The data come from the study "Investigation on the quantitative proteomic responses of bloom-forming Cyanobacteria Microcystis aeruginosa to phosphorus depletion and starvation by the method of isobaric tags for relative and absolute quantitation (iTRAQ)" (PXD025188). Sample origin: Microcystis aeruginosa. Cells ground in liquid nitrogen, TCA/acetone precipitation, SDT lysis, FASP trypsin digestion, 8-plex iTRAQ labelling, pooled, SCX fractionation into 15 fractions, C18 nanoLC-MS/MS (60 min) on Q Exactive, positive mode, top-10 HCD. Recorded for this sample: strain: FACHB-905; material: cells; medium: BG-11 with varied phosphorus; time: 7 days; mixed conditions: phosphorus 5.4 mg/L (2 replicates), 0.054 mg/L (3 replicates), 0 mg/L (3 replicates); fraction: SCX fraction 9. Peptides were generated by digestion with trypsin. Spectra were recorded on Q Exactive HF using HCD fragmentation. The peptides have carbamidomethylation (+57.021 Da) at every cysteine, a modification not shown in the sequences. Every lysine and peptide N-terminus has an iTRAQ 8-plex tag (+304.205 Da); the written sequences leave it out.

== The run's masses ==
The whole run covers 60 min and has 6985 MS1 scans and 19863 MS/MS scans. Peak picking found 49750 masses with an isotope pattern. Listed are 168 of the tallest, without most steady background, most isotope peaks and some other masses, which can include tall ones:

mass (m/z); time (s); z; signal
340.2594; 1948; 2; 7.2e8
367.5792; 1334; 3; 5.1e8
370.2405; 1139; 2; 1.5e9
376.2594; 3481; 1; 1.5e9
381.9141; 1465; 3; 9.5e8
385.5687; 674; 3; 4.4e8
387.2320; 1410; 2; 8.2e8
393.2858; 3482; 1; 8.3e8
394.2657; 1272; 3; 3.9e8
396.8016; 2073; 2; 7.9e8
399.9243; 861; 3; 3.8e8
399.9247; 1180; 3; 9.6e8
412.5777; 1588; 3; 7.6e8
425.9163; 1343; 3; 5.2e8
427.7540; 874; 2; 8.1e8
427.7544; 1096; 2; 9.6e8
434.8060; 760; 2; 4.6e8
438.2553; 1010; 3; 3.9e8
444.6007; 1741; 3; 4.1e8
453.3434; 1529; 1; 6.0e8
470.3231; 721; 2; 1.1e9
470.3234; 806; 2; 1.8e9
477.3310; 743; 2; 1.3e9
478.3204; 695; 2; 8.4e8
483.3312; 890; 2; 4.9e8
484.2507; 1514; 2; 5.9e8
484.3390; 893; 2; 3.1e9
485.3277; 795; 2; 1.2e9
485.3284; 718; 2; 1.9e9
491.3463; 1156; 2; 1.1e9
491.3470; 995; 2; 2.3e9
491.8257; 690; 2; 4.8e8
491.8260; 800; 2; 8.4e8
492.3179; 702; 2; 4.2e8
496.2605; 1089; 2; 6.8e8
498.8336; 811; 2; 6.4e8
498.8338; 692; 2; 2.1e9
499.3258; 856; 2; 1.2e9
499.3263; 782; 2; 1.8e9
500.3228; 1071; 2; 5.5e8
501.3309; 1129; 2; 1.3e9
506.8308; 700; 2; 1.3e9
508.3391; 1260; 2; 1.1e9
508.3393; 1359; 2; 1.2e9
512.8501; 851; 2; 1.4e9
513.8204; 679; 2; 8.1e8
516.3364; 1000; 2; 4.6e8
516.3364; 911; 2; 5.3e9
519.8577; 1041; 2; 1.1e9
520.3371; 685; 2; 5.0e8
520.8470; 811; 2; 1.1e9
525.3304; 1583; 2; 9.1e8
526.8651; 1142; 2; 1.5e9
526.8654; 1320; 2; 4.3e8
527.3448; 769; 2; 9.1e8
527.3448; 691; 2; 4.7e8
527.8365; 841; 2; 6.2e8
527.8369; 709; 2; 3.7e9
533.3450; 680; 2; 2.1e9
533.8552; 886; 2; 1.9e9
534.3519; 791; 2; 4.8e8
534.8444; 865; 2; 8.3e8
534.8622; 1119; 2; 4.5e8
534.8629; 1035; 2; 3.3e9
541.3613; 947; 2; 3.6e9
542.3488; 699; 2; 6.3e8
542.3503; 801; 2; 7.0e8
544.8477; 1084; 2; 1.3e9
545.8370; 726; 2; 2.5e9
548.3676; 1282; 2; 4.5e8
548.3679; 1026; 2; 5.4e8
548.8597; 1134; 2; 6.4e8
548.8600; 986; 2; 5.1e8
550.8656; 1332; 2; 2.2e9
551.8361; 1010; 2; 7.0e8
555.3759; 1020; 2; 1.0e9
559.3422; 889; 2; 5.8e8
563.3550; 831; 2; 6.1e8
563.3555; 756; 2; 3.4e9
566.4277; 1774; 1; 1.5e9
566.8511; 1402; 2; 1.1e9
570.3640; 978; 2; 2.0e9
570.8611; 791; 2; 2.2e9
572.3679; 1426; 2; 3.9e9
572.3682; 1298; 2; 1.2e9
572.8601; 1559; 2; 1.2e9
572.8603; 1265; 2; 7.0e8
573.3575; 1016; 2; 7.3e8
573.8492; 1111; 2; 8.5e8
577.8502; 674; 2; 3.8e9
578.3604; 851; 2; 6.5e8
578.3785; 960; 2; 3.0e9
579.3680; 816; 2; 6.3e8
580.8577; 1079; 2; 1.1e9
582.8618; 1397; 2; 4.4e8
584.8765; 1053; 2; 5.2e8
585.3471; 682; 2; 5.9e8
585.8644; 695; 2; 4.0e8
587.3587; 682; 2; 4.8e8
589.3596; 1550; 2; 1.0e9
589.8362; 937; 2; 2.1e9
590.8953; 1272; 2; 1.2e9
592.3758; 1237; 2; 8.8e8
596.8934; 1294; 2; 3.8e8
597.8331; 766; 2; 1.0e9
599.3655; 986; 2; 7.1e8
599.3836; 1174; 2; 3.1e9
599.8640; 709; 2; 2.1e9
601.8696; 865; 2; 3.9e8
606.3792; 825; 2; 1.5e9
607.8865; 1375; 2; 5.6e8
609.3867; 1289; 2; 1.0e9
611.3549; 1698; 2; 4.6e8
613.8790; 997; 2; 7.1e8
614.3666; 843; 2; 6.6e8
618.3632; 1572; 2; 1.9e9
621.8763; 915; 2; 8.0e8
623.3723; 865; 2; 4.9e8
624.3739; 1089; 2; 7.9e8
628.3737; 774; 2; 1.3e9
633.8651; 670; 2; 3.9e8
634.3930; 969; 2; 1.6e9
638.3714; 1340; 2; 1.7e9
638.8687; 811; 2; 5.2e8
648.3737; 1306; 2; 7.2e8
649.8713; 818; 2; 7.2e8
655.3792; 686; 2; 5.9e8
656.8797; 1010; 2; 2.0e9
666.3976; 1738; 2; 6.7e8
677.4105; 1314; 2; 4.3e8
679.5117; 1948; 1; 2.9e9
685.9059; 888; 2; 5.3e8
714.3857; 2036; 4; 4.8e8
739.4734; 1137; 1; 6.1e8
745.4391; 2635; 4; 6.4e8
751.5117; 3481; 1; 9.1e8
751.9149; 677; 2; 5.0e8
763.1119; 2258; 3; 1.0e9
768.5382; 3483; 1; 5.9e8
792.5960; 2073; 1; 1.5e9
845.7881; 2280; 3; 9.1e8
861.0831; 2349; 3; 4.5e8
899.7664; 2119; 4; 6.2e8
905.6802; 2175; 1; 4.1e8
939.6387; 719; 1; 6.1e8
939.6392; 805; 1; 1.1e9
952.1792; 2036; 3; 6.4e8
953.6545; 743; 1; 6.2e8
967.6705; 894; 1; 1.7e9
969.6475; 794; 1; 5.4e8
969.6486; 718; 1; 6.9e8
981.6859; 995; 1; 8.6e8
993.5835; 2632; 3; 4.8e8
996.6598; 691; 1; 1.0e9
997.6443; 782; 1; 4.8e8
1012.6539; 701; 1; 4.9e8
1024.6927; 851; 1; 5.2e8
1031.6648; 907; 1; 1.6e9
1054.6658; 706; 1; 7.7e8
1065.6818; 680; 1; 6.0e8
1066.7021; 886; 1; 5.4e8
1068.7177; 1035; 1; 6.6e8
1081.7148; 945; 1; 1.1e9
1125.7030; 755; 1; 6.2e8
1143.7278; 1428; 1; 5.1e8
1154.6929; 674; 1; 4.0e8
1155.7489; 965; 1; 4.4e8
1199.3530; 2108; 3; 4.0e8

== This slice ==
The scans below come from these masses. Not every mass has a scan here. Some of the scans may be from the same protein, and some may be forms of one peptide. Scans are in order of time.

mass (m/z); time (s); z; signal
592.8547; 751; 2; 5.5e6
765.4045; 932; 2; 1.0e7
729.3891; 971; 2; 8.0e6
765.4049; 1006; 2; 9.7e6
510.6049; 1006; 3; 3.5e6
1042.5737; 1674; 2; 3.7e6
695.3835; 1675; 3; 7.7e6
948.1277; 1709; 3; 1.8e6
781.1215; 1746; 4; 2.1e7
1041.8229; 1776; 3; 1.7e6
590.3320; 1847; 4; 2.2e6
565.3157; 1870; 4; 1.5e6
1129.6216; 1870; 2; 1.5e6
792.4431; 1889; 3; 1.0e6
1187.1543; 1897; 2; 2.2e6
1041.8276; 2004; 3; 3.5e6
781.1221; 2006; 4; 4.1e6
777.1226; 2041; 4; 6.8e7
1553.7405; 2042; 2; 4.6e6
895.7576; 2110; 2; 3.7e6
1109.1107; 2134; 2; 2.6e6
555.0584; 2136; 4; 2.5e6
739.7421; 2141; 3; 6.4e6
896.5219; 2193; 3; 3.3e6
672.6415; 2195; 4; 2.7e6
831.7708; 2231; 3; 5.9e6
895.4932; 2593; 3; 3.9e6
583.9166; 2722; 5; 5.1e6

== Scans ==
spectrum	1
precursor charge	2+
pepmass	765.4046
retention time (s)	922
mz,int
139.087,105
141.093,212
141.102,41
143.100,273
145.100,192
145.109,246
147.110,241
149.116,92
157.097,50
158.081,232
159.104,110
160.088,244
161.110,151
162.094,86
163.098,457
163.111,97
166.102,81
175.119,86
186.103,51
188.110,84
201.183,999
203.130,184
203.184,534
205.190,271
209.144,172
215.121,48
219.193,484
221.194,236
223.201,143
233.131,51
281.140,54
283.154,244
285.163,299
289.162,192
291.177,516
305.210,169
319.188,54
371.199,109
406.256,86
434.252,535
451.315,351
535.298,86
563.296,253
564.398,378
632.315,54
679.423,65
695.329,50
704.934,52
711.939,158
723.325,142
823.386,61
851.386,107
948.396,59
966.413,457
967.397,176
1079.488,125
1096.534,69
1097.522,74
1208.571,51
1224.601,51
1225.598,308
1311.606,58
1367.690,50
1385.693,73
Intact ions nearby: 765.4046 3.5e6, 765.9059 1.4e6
Fragment annotation: 434.252 = b1, 966.413 = b5, 564.398 = y2, 451.315 = y1, 563.296 = b2, 305.210 = whole tag, 723.325 = b3, 1079.488 = b6, 851.386 = b4, 406.256 = a1, 535.298 = a2, 679.423 = y3, 823.386 = a4, 948.396 = b5-H2O, 695.329 = a3
Candidate sequences:
* EECQN(deam)LK [99%]
Protein: Water-soluble carotenoid protein (MAE_18910, B0JWN3)

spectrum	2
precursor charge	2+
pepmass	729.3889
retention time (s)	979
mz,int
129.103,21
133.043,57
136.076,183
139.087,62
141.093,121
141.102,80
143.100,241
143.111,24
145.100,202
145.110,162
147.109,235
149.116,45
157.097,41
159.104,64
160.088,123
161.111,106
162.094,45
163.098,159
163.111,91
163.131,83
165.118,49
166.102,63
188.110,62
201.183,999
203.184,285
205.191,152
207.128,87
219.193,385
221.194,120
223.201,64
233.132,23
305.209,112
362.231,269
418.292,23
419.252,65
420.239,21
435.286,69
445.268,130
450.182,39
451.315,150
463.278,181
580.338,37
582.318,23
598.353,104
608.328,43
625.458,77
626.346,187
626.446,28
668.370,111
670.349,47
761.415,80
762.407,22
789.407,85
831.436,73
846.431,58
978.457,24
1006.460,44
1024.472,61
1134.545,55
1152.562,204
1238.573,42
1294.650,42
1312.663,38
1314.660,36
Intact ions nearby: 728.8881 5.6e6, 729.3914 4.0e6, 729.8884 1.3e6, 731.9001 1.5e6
Fragment annotation: 362.231 = b1, 626.346 = b3, 136.076 = imm Y, 463.278 = b2, 451.315 = y1, 445.268 = b2-H2O, 668.370 = y3, 598.353 = a3, 789.407 = b4, 761.415 = a4, 831.436 = y4, 435.286 = a2, 846.431 = b5, 133.043 = imm C(cam), 1006.460 = b6, 608.328 = b3-H2O
Candidate sequences:
* GTYYGCK selected as M+1 [98%]
Protein: Glycogen synthase (glgA, B0JUK2)

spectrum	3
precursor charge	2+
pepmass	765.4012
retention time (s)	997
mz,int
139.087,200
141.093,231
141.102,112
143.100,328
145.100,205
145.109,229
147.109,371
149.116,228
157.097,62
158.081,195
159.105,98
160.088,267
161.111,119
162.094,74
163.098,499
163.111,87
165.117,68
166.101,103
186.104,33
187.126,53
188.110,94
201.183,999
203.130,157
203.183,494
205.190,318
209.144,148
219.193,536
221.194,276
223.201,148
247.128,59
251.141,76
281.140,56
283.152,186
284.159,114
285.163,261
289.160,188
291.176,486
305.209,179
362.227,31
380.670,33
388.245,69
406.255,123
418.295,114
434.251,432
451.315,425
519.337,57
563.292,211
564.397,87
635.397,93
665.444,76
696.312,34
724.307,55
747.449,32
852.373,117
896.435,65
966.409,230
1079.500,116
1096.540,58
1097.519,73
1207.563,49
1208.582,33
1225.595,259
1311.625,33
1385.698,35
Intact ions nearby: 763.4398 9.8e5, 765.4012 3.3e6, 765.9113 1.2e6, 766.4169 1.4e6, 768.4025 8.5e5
Same precursor as scan 1. A modification may sit on another residue here, which would move the fragments between the two sites. Shared peaks include scan 1's b1, b2, b5, b6, y1 and y2.
Fragment annotation: 434.251 = b1, 451.315 = y1, 966.409 = b5, 563.292 = b2, 305.209 = whole tag, 406.255 = a1, 852.373 = b4, 1079.500 = b6, 564.397 = y2, 1096.540 = y6
Candidate sequences:
* EECQ(deam)NLK [95%]
Protein: Water-soluble carotenoid protein (MAE_18910, B0JWN3)

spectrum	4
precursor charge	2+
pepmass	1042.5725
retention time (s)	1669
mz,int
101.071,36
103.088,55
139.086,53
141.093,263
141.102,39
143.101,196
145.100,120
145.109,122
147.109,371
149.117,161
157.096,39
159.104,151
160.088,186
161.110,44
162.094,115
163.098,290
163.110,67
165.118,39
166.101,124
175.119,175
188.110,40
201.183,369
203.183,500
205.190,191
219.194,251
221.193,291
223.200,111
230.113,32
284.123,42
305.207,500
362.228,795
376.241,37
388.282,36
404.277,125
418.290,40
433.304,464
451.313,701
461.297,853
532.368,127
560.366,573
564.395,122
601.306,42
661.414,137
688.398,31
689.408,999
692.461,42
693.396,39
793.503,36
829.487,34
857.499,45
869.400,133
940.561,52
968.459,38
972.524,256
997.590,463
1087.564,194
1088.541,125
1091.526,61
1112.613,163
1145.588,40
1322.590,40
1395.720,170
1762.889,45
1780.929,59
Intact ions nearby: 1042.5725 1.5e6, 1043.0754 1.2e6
Fragment annotation: 689.408 = b4, 461.297 = b2, 362.228 = b1, 451.313 = y1, 560.366 = b3, 305.207 = whole tag, 433.304 = a2, 997.590 = y6, 972.524 = b7, 1087.564 = b8, 1395.720 = y10, 1112.613 = y7, 661.414 = a4, 532.368 = a3, 564.395 = y2, 940.561 = y5, 857.499 = b6, 284.123 = internal-PAD, 692.461 = y3, 793.503 = y4, 101.071 = imm Q, 230.113 = internal-TQ
Candidate sequences:
* GVVEPADDGFTQIK [99%]
Protein: Water-soluble carotenoid protein (MAE_18910, B0JWN3)

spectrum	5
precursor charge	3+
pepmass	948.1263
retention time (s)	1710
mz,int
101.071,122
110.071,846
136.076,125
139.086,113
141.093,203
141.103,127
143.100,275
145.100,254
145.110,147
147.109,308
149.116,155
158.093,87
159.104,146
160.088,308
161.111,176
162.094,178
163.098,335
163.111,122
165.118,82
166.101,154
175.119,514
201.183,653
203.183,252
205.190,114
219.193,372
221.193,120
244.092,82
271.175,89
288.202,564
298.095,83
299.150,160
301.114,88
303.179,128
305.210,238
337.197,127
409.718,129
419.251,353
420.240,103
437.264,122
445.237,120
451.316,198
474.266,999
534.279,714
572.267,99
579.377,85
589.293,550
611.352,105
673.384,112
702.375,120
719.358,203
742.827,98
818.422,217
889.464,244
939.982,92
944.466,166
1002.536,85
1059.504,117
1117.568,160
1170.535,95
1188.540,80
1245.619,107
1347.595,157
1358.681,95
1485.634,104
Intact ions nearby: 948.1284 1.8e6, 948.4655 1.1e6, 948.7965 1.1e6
Fragment annotation: 474.266 = y4, 110.071 = imm H, 534.279 = b2, 288.202 = y2, 589.293 = y5, 175.119 = y1, 419.251 = b1, 889.464 = b6, 305.210 = whole tag, 818.422 = b5, 719.358 = b4, 944.466 = y8, 1117.568 = b8, 1347.595 = y11, 101.071 = imm Q, 702.375 = y6, 1059.504 = y9, 1245.619 = b9, 572.267 = y5-NH3, 742.827 = y12^2, 1170.535 = y10-NH3, 271.175 = y2-NH3, 301.114 = internal-N(deam)GQ, 158.093 = y1-NH3, 1002.536 = b7, 298.095 = internal-HC, 244.092 = internal-DQ
Candidate sequences:
* NN(deam)GQVALDQLHCQDNQIN(deam)GELR [95%]
Protein: Serine phosphatase (MAE_03040, B0JMW2)

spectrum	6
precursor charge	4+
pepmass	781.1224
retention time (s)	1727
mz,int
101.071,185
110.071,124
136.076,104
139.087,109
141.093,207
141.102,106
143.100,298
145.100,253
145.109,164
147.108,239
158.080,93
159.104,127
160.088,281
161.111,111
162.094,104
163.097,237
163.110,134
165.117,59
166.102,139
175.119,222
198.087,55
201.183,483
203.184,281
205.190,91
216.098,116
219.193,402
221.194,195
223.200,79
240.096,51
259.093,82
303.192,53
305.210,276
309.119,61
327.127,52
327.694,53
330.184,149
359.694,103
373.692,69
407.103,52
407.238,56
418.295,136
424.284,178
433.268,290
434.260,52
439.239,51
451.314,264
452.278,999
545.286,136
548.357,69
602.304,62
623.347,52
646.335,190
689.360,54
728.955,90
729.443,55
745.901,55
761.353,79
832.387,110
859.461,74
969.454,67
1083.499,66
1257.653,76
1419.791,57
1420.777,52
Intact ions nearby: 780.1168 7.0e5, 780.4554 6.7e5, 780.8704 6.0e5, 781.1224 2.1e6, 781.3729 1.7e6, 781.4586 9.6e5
Fragment annotation: 433.268 = b1, 305.210 = whole tag, 175.119 = y1, 646.335 = y5, 101.071 = imm Q, 545.286 = y4, 110.071 = imm H, 832.387 = y7, 761.353 = y6, 859.461 = b5-H2O, 969.454 = y8, 1083.499 = y9
Candidate sequences:
* QM(ox)SPLQQSQVMCDLANHADTPICR selected as M+1 [85%]
Protein: Water-soluble carotenoid protein (MAE_18910, B0JWN3)

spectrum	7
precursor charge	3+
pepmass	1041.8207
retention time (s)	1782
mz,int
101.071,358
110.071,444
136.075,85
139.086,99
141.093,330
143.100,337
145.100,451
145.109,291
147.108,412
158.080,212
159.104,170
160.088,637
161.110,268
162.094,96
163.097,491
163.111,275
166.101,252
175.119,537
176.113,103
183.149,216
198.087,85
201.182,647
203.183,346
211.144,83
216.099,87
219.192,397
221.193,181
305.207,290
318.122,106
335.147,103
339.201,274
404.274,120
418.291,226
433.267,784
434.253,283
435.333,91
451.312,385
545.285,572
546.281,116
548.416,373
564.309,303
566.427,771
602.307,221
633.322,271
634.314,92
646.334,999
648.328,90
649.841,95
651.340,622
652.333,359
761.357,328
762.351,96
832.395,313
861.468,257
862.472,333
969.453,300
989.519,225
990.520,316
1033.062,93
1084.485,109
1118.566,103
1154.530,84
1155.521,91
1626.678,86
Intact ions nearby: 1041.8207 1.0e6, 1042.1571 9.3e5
Fragment annotation: 646.334 = y5, 433.267 = b1, 651.340 = b3, 545.285 = y4, 175.119 = y1, 110.071 = imm H, 101.071 = imm Q, 862.472 = b5+i, 761.357 = y6, 990.520 = b6+i, 832.395 = y7, 564.309 = b2, 969.453 = y8, 339.201 = internal-PLQ, 633.322 = b3-H2O, 861.468 = b5, 989.519 = b6, 1084.485 = y9, 318.122 = y2-NH3, 335.147 = y2, 634.314 = b3-NH3, 1155.521 = y10
Candidate sequences:
* QMSPLQQSQVM(ox)CDLAN(deam)HADTPICR selected as M+2 [65%]
* QMSPLQ(deam)QSQVM(ox)CDLANHADTPICR selected as M+2 [15%]
Protein: Water-soluble carotenoid protein (MAE_18910, B0JWN3), if the peptide is right

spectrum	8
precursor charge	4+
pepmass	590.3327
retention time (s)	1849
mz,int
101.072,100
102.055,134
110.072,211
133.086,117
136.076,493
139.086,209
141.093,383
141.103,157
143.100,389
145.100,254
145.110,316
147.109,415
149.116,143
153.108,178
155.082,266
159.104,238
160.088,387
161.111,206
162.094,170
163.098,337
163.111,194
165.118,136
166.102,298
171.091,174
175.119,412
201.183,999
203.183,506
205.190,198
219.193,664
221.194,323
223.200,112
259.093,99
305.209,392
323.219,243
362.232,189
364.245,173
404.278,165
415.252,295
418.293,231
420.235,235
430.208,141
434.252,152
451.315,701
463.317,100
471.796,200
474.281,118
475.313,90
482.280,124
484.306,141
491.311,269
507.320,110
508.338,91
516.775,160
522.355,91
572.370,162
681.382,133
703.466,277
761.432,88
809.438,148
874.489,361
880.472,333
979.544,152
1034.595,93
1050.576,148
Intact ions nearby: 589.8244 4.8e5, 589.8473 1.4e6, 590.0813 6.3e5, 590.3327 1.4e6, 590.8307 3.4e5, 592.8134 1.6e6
Fragment annotation: 136.076 = imm Y, 175.119 = y1, 880.472 = y8, 703.466 = b4, 491.311 = b2, 110.072 = imm H, 364.245 = a1, 572.370 = b3-H2O, 979.544 = y9, 809.438 = y7, 1050.576 = y10, 681.382 = y6, 482.280 = y4, 101.072 = imm Q, 463.317 = a2
Candidate sequences:
* SVVIVPGYGMAVAQAQHAVR selected as M+1 [85%]
Protein: NAD(P) transhydrogenase subunit beta (pntB, B0JL21)

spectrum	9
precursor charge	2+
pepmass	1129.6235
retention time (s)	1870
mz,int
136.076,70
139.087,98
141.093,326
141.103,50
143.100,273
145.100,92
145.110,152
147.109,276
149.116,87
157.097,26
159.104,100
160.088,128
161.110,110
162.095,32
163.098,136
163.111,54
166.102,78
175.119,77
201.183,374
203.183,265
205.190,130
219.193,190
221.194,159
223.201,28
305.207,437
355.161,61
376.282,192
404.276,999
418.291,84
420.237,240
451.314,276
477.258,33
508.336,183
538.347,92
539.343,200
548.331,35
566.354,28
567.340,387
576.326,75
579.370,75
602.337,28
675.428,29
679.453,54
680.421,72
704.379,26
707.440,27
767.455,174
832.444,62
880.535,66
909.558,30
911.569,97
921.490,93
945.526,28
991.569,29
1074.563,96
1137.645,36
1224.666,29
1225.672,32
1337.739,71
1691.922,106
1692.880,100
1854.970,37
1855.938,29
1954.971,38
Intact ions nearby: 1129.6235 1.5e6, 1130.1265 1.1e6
Fragment annotation: 404.276 = b1, 567.340 = b2, 451.314 = y1, 539.343 = a2, 376.282 = a1, 508.336 = y2, 767.455 = y5, 1691.922 = y14, 921.490 = b6, 579.370 = y3, 680.421 = y4, 1337.739 = y10, 136.076 = imm Y, 880.535 = y6, 355.161 = internal-PAAD, 1854.970 = y15, 1137.645 = y8, 1225.672 = y9+i, 991.569 = y7-NH3, 1224.666 = y9
Candidate sequences:
* VYPAADLSEQISTAGK [99%]
Protein: Alpha-1,4 glucan phosphorylase (MAE_04590, B0JNB7)

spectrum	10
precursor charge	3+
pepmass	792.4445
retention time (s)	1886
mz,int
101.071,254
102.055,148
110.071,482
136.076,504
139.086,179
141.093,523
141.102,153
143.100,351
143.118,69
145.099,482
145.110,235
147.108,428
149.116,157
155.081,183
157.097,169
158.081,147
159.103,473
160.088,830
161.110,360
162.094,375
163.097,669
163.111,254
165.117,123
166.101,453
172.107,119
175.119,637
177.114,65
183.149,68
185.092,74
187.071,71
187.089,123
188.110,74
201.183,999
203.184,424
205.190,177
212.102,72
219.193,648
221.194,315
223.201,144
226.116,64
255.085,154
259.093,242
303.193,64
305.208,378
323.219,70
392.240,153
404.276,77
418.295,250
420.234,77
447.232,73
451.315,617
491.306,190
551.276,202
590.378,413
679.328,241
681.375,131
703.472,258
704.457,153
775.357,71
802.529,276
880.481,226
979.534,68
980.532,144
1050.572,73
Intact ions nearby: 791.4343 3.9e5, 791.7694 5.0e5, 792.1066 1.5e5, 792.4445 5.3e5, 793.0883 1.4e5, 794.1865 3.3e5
Fragment annotation: 175.119 = y1, 136.076 = imm Y, 110.071 = imm H, 590.378 = b3, 305.208 = whole tag, 802.529 = b5, 703.472 = b4, 101.071 = imm Q, 880.481 = y8, 491.306 = b2, 392.240 = b1, 980.532 = y9+i, 681.375 = y6, 1050.572 = y10, 979.534 = y9
Candidate sequences:
* SVVIVPGYGM(ox)AVAQAQHAVR selected as M+2 [95%]
Protein: NAD(P) transhydrogenase subunit beta (pntB, B0JL21)

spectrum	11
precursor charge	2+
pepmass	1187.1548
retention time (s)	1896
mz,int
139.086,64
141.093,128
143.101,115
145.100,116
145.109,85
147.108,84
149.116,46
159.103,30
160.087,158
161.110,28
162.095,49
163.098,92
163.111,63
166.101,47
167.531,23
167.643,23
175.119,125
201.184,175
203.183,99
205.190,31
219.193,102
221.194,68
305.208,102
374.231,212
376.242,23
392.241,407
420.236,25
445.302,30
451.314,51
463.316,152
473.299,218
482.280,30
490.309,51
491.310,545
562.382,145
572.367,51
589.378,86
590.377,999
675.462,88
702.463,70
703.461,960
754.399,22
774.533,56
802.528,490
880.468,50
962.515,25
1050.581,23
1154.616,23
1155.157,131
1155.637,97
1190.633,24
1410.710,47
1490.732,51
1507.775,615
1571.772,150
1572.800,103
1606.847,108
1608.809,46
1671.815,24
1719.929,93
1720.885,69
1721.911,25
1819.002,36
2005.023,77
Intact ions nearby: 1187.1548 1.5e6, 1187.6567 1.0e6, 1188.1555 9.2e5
Fragment annotation: 590.377 = b3, 703.461 = b4, 1507.775 = y15-CH4SO, 491.310 = b2, 802.528 = b5, 392.241 = b1, 473.299 = b2-H2O, 463.316 = a2, 1571.772 = y15, 562.382 = a3, 175.119 = y1, 305.208 = whole tag, 675.462 = a4, 774.533 = a5, 572.367 = b3-H2O, 880.468 = y8, 1410.710 = y14-CH4SO, 482.280 = y4, 962.515 = y9-NH3, 1190.633 = y12-CH4SO, 1050.581 = y10
Candidate sequences:
* SVVIVPGYGM(ox)AVAQAQHAVR [85%]
Protein: NAD(P) transhydrogenase subunit beta (pntB, B0JL21)

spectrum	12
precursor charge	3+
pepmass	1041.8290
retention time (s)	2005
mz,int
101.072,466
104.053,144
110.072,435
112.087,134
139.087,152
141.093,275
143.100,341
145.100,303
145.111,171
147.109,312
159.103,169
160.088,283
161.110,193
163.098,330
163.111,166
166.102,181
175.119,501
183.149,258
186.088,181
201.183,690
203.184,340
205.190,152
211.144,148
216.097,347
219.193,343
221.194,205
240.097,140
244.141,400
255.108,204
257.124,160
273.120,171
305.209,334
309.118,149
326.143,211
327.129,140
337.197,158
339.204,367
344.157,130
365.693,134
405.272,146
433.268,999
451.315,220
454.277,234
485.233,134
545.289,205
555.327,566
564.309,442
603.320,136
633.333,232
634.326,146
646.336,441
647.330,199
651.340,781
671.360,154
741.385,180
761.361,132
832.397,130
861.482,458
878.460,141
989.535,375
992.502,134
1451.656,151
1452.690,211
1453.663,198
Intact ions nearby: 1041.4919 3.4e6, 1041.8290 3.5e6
Fragment annotation: 433.268 = b1, 651.340 = b3, 175.119 = y1, 101.072 = imm Q, 861.482 = b5, 564.309 = b2, 646.336 = y5, 110.072 = imm H, 989.535 = b6, 339.204 = internal-PLQ, 633.333 = b3-H2O, 326.143 = internal-QQS-H2O, 545.289 = y4, 405.272 = a1, 634.326 = y11^2, 104.053 = imm M, 485.233 = y8^2, 112.087 = imm R-NH3, 761.361 = y6, 344.157 = internal-QQS, 832.397 = y7
Candidate sequences:
* QMSPLQQSQVM(ox)CDLANHADTPICR selected as M+3 [80%]
* QMSPLQQSQVM(ox)CDLAN(deam)HADTPICR selected as M+2 [20%]
The 1 Da shift has two readings: isotope or deamidation.
Protein: Water-soluble carotenoid protein (MAE_18910, B0JWN3)

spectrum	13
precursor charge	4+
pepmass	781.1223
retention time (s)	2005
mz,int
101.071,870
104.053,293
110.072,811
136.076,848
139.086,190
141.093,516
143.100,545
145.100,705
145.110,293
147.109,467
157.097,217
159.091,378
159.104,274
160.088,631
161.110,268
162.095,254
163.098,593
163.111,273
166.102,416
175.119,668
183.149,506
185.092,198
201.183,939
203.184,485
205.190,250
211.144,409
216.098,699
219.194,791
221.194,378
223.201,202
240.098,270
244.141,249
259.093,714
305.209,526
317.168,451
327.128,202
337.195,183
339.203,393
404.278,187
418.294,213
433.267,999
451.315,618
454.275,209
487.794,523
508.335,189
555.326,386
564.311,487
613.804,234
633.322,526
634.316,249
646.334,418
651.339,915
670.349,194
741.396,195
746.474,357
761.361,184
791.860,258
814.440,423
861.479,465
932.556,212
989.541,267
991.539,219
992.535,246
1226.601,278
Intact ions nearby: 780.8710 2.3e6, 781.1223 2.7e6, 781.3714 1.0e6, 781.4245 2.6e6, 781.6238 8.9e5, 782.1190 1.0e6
Fragment annotation: 433.267 = b1, 651.339 = b3, 101.071 = imm Q, 110.072 = imm H, 175.119 = y1, 564.311 = b2, 861.479 = b5, 646.334 = y5, 339.203 = internal-PLQ, 104.053 = imm M, 989.541 = b6, 634.316 = y11^2, 761.361 = y6
Candidate sequences:
* QMSPLQQSQVM(ox)CDLANHADTPICR selected as M+1 [80%]
* QMSPLQQSQVM(ox)CDLAN(deam)HADTPICR [5%]
The 1 Da shift has two readings: isotope or deamidation.
Protein: Water-soluble carotenoid protein (MAE_18910, B0JWN3)

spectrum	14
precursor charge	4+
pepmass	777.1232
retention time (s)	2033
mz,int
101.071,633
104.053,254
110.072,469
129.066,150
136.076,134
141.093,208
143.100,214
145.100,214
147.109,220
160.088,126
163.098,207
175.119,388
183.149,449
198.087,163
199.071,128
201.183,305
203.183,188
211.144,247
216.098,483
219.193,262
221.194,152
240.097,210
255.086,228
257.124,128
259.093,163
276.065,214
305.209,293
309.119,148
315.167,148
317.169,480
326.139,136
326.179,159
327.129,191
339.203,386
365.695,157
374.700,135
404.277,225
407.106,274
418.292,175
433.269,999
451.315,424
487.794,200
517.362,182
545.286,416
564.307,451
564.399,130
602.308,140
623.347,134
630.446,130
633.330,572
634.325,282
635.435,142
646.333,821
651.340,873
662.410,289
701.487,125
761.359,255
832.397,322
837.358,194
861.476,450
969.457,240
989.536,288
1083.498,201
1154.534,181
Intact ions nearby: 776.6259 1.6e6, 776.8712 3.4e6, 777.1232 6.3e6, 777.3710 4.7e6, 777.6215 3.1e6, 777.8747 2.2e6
Fragment annotation: 433.269 = b1, 651.340 = b3, 646.333 = y5, 101.071 = imm Q, 633.330 = b3-H2O, 216.098 = internal-QS, 110.072 = imm H, 564.307 = b2, 861.476 = b5, 183.149 = internal-PL-CO, 545.286 = y4, 175.119 = y1, 339.203 = internal-PLQ, 832.397 = y7, 989.536 = b6, 407.106 = internal-MCD, 761.359 = y6, 104.053 = imm M, 211.144 = internal-PL, 969.457 = y8, 276.065 = internal-CD, 1083.498 = y9, 837.358 = y14^2, 1154.534 = y10, 198.087 = internal-QS-H2O, 315.167 = internal-SQV, 623.347 = a3, 257.124 = internal-QQ
Candidate sequences:
* QMSPLQQSQVMCDLANHADTPICR selected as M+1 [95%]
Protein: Water-soluble carotenoid protein (MAE_18910, B0JWN3)

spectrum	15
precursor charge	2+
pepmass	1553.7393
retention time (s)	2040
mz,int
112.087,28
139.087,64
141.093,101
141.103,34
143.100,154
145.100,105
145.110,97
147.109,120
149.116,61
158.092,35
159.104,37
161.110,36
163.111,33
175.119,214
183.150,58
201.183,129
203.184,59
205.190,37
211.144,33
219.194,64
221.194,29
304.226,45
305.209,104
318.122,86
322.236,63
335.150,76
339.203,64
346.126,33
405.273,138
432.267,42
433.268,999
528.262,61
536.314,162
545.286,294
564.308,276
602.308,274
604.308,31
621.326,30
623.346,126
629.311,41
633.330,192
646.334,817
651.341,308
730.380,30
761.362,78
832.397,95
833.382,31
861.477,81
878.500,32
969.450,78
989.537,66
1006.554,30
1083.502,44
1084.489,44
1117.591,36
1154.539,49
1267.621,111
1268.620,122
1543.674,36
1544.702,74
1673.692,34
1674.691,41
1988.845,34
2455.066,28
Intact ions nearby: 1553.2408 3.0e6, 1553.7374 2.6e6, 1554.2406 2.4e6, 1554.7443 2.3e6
Fragment annotation: 433.268 = b1, 646.334 = y5, 651.341 = b3, 545.286 = y4, 564.308 = b2, 175.119 = y1, 633.330 = b3-H2O, 536.314 = a2, 405.273 = a1, 623.346 = a3, 1268.620 = y11+i, 1267.621 = y11, 832.397 = y7, 318.122 = y2-NH3, 861.477 = b5, 969.450 = y8, 761.362 = y6, 335.150 = y2, 989.537 = b6, 339.203 = internal-PLQ, 528.262 = y4-NH3, 183.150 = internal-PL-CO, 1154.539 = y10, 1083.502 = y9, 629.311 = y5-NH3, 1674.691 = y14+i, 1117.591 = b7, 158.092 = y1-NH3, 1673.692 = y14, 211.144 = internal-PL, 730.380 = b4-H2O, 112.087 = imm R-NH3
Candidate sequences:
* QMSPLQQSQVMCDLANHADTPICR selected as M+2 [85%]
* QMSPLQQSQ(deam)VMCDLANHADTPICR selected as M+1 [5%]
The 1 Da shift has two readings: isotope or deamidation.
Protein: Water-soluble carotenoid protein (MAE_18910, B0JWN3)

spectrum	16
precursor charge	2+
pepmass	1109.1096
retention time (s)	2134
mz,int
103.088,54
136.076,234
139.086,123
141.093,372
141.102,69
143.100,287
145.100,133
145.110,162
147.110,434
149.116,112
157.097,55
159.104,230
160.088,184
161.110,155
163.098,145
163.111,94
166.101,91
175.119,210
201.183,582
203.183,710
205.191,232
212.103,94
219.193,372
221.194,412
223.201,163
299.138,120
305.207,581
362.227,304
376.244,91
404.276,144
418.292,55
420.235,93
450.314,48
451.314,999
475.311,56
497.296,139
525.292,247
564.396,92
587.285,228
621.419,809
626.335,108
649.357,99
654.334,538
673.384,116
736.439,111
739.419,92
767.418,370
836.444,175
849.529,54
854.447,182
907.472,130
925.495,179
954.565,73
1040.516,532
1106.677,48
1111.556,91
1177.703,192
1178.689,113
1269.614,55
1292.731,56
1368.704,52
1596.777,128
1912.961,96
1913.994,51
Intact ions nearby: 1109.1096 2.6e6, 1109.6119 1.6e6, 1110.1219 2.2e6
Fragment annotation: 451.314 = y1, 621.419 = y3, 305.207 = whole tag, 654.334 = b3, 1040.516 = b7, 767.418 = b4, 362.227 = b1, 525.292 = b2, 136.076 = imm Y, 1177.703 = y9, 854.447 = b5, 925.495 = b6, 836.444 = b5-H2O, 497.296 = a2, 907.472 = b6-H2O, 1596.777 = b13, 673.384 = y11-H2O^2, 736.439 = y4, 626.335 = a3, 564.396 = y2, 739.419 = a4, 1111.556 = b8, 1292.731 = y10, 1269.614 = b10, 849.529 = y5, 1368.704 = b11, 1106.677 = y8
Candidate sequences:
* GYQ(deam)LSAN(deam)ASAVLDGIK [99%]
Protein: Water-soluble carotenoid protein (MAE_18910, B0JWN3)

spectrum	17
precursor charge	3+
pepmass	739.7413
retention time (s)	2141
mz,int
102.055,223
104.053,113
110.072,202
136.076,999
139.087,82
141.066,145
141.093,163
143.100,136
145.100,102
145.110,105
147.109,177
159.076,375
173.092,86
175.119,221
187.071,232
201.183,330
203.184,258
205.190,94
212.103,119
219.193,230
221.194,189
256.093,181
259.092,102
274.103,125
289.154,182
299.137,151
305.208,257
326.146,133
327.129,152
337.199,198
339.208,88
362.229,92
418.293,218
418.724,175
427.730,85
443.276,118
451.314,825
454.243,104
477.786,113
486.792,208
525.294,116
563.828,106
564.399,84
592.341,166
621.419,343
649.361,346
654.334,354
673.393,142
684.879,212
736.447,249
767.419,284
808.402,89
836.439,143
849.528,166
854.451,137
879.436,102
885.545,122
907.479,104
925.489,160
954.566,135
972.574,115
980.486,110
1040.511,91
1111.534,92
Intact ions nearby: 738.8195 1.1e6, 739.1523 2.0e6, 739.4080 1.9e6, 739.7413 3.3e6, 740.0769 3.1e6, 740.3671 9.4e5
The same neutral mass as scan 16, in a different charge state and at about the same time. Recurring here: that scan's b5, b6, b7, y1, y2, y3, y4 and y5.
Fragment annotation: 136.076 = imm Y, 451.314 = y1, 654.334 = b3, 621.419 = y3, 767.419 = b4, 305.208 = whole tag, 736.447 = y4, 256.093 = internal-SAN(deam)-H2O, 849.528 = y5, 925.489 = b6, 836.439 = b5-H2O, 854.451 = b5, 274.103 = internal-SAN(deam), 525.294 = b2, 907.479 = b6-H2O, 362.229 = b1, 1040.511 = b7, 564.399 = y2
Candidate sequences:
* GYQ(deam)LSAN(deam)ASAVLDGIK [99%]
Protein: Water-soluble carotenoid protein (MAE_18910, B0JWN3)

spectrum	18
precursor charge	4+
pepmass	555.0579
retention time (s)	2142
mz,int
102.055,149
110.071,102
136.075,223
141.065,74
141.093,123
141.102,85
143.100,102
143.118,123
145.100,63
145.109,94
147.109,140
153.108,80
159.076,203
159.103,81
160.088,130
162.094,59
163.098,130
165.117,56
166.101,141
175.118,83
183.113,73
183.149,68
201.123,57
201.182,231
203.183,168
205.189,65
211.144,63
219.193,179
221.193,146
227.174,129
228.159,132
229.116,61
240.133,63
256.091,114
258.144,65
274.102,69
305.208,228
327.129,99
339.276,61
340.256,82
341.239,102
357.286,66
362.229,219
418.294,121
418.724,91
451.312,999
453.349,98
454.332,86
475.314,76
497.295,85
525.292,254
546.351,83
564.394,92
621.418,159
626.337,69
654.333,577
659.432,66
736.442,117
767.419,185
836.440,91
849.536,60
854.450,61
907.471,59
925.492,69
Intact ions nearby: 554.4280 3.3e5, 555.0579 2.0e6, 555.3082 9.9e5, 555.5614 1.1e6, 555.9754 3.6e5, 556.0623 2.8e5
The same neutral mass as scan 17, in a different charge state and at about the same time. Shared peaks include scan 17's b4, b5, b6, y1, y2, y3, y4 and y5.
Fragment annotation: 451.312 = y1, 654.333 = b3, 525.292 = b2, 305.208 = whole tag, 136.075 = imm Y, 362.229 = b1, 159.076 = internal-SA, 767.419 = b4, 621.418 = y3, 736.442 = y4, 256.091 = internal-SAN(deam)-H2O, 564.394 = y2, 836.440 = b5-H2O, 497.295 = a2, 141.065 = internal-SA-H2O, 626.337 = a3, 925.492 = b6, 274.102 = internal-SAN(deam), 258.144 = internal-SAV, 240.133 = internal-SAV-H2O, 854.450 = b5, 229.116 = internal-LD, 849.536 = y5, 907.471 = b6-H2O, 201.123 = internal-LS
Candidate sequences:
* GYQ(deam)LSAN(deam)ASAVLDGIK [80%]
* GYQ(deam)LSANASAVLDGIK selected as M+1 [20%]
The 1 Da shift has two readings: isotope or deamidation.
Protein: Water-soluble carotenoid protein (MAE_18910, B0JWN3)

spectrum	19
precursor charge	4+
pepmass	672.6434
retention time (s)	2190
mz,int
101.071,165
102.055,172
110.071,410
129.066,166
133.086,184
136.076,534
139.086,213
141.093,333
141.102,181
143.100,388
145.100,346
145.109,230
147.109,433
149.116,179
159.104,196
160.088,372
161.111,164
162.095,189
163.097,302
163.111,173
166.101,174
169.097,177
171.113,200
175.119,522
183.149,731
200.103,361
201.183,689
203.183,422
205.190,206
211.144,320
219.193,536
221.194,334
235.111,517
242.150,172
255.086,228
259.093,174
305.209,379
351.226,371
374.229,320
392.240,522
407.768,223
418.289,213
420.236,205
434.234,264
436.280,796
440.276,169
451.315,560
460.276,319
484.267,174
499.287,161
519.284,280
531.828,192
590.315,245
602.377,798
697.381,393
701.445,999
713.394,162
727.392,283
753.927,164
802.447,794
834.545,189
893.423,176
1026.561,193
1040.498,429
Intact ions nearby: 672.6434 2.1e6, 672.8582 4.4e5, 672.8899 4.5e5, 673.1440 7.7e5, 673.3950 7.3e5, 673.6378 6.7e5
Fragment annotation: 701.445 = b4, 602.377 = b3, 802.447 = y11^2, 392.240 = b1, 175.119 = y1, 697.381 = y9^2, 305.209 = whole tag, 200.103 = internal-GAA, 531.828 = y6^2, 834.545 = y4, 102.055 = imm E, 242.150 = internal-IGA, 753.927 = y10^2
Candidate sequences:
* SPLVIGAAAPLSEDIDNIKR [90%]
Protein: Dihydroorotate dehydrogenase (MAE_38150, B0JPR3)

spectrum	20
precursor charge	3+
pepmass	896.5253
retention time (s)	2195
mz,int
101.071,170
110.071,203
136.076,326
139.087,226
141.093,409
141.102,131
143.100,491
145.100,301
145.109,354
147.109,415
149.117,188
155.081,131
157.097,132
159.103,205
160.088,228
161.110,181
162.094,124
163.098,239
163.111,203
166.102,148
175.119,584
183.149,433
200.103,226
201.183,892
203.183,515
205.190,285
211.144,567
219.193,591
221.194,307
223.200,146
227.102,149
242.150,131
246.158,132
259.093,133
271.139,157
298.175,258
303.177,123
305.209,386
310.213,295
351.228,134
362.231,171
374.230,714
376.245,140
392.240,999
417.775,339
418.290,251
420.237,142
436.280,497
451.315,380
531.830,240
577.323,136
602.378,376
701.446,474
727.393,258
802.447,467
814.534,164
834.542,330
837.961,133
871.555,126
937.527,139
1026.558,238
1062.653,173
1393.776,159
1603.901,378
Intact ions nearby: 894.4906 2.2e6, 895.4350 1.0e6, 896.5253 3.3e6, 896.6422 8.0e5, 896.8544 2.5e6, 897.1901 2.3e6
The same neutral mass as scan 19, in a different charge state and at about the same time. Shared peaks include scan 19's b1, b3, b4, y1, y4, y6^2 and y11^2.
Fragment annotation: 392.240 = b1, 175.119 = y1, 701.446 = b4, 802.447 = y11^2, 1603.901 = y11, 602.378 = b3, 417.775 = y4^2, 834.542 = y4, 310.213 = internal-PLV, 298.175 = internal-PLS, 531.830 = y6^2, 200.103 = internal-GAA, 1062.653 = y6, 814.534 = b5, 1393.776 = y9, 271.139 = internal-GAAA, 937.527 = y15^2, 837.961 = y12^2, 242.150 = internal-IGA, 871.555 = b6
Candidate sequences:
* SPLVIGAAAPLSEDIDNIKR [99%]
Protein: Dihydroorotate dehydrogenase (MAE_38150, B0JPR3)

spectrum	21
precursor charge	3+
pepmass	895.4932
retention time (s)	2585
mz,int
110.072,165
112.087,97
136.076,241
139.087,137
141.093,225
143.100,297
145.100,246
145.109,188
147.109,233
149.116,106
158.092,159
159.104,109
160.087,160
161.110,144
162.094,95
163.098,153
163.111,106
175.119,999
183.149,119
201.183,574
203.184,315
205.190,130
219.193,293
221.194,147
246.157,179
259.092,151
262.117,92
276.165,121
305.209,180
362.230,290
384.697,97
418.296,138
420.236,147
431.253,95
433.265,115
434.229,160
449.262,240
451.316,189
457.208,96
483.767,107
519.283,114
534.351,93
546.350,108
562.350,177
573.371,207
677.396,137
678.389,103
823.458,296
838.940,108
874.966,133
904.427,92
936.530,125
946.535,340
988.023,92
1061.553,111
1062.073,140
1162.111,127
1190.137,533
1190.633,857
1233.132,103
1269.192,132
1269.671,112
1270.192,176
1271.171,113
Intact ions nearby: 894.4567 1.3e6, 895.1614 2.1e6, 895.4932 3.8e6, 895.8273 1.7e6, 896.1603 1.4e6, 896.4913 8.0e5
Fragment annotation: 175.119 = y1, 1190.633 = b20-NH3^2+i, 1190.137 = b20-NH3^2, 946.535 = y8, 823.458 = b5, 362.230 = b1, 449.262 = b2, 573.371 = y5, 305.209 = whole tag, 562.350 = b3, 158.092 = y1-NH3, 936.530 = b6, 1061.553 = y19^2, 838.940 = y15^2, 112.087 = imm R-NH3, 431.253 = b2-H2O, 534.351 = a3, 988.023 = y18^2
Candidate sequences:
* GSLFNLAGGQGFQRPFELATLR selected as M+1 [90%]
Protein: AhpC/TSA antioxidant enzyme family protein (MAE_42640, B0JSC8)

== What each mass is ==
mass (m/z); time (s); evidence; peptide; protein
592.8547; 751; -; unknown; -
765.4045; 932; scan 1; EECQN(deam)LK; Water-soluble carotenoid protein (B0JWN3)
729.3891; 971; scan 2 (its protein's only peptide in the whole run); GTYYGCK selected as M+1; glgA (rests on one peptide)
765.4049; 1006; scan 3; EECQ(deam)NLK; Water-soluble carotenoid protein (B0JWN3)
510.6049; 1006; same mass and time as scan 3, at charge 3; EECQ(deam)NLK; Water-soluble carotenoid protein (B0JWN3)
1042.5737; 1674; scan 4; GVVEPADDGFTQIK; Water-soluble carotenoid protein (B0JWN3)
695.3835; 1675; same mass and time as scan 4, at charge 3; GVVEPADDGFTQIK; Water-soluble carotenoid protein (B0JWN3)
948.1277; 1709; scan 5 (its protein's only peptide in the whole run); NN(deam)GQVALDQLHCQDNQIN(deam)GELR; Serine phosphatase (B0JMW2) (rests on one peptide)
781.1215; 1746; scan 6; QM(ox)SPLQQSQVMCDLANHADTPICR selected as M+1; Water-soluble carotenoid protein (B0JWN3)
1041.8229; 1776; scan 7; QMSPLQQSQVM(ox)CDLAN(deam)HADTPICR selected as M+2 (uncertain); Water-soluble carotenoid protein (B0JWN3), if the peptide is right
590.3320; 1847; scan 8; SVVIVPGYGMAVAQAQHAVR selected as M+1; pntB
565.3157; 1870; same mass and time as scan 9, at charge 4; VYPAADLSEQISTAGK; Alpha-1,4 glucan phosphorylase (B0JNB7)
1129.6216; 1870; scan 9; VYPAADLSEQISTAGK; Alpha-1,4 glucan phosphorylase (B0JNB7)
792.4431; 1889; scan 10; SVVIVPGYGM(ox)AVAQAQHAVR selected as M+2; pntB
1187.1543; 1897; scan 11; SVVIVPGYGM(ox)AVAQAQHAVR; pntB
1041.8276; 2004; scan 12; QMSPLQQSQVM(ox)CDLANHADTPICR selected as M+3 (uncertain); Water-soluble carotenoid protein (B0JWN3)
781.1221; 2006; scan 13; QMSPLQQSQVM(ox)CDLANHADTPICR selected as M+1 (uncertain); Water-soluble carotenoid protein (B0JWN3)
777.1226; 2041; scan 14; QMSPLQQSQVMCDLANHADTPICR selected as M+1; Water-soluble carotenoid protein (B0JWN3)
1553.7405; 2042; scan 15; QMSPLQQSQVMCDLANHADTPICR selected as M+2; Water-soluble carotenoid protein (B0JWN3)
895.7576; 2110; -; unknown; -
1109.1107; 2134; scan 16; GYQ(deam)LSAN(deam)ASAVLDGIK; Water-soluble carotenoid protein (B0JWN3)
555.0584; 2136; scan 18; GYQ(deam)LSAN(deam)ASAVLDGIK (uncertain); Water-soluble carotenoid protein (B0JWN3)
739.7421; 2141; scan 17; GYQ(deam)LSAN(deam)ASAVLDGIK; Water-soluble carotenoid protein (B0JWN3)
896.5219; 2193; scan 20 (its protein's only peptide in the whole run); SPLVIGAAAPLSEDIDNIKR; Dihydroorotate dehydrogenase (B0JPR3) (rests on one peptide)
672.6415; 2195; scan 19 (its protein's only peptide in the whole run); SPLVIGAAAPLSEDIDNIKR; Dihydroorotate dehydrogenase (B0JPR3) (rests on one peptide)
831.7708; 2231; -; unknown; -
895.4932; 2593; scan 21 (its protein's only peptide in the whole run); GSLFNLAGGQGFQRPFELATLR selected as M+1; AhpC/TSA antioxidant enzyme family protein (B0JSC8) (rests on one peptide)
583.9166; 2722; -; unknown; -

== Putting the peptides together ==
- Scans 1, 3, 4, 6, 12, 13, 14, 15, 16, 17 and 18: 4 peptides of Water-soluble carotenoid protein (MAE_18910, B0JWN3). These scans cover residues 73-96, 128-143, 245-251 and 257-270 of its 320 residues. Scan 7 may belong here too.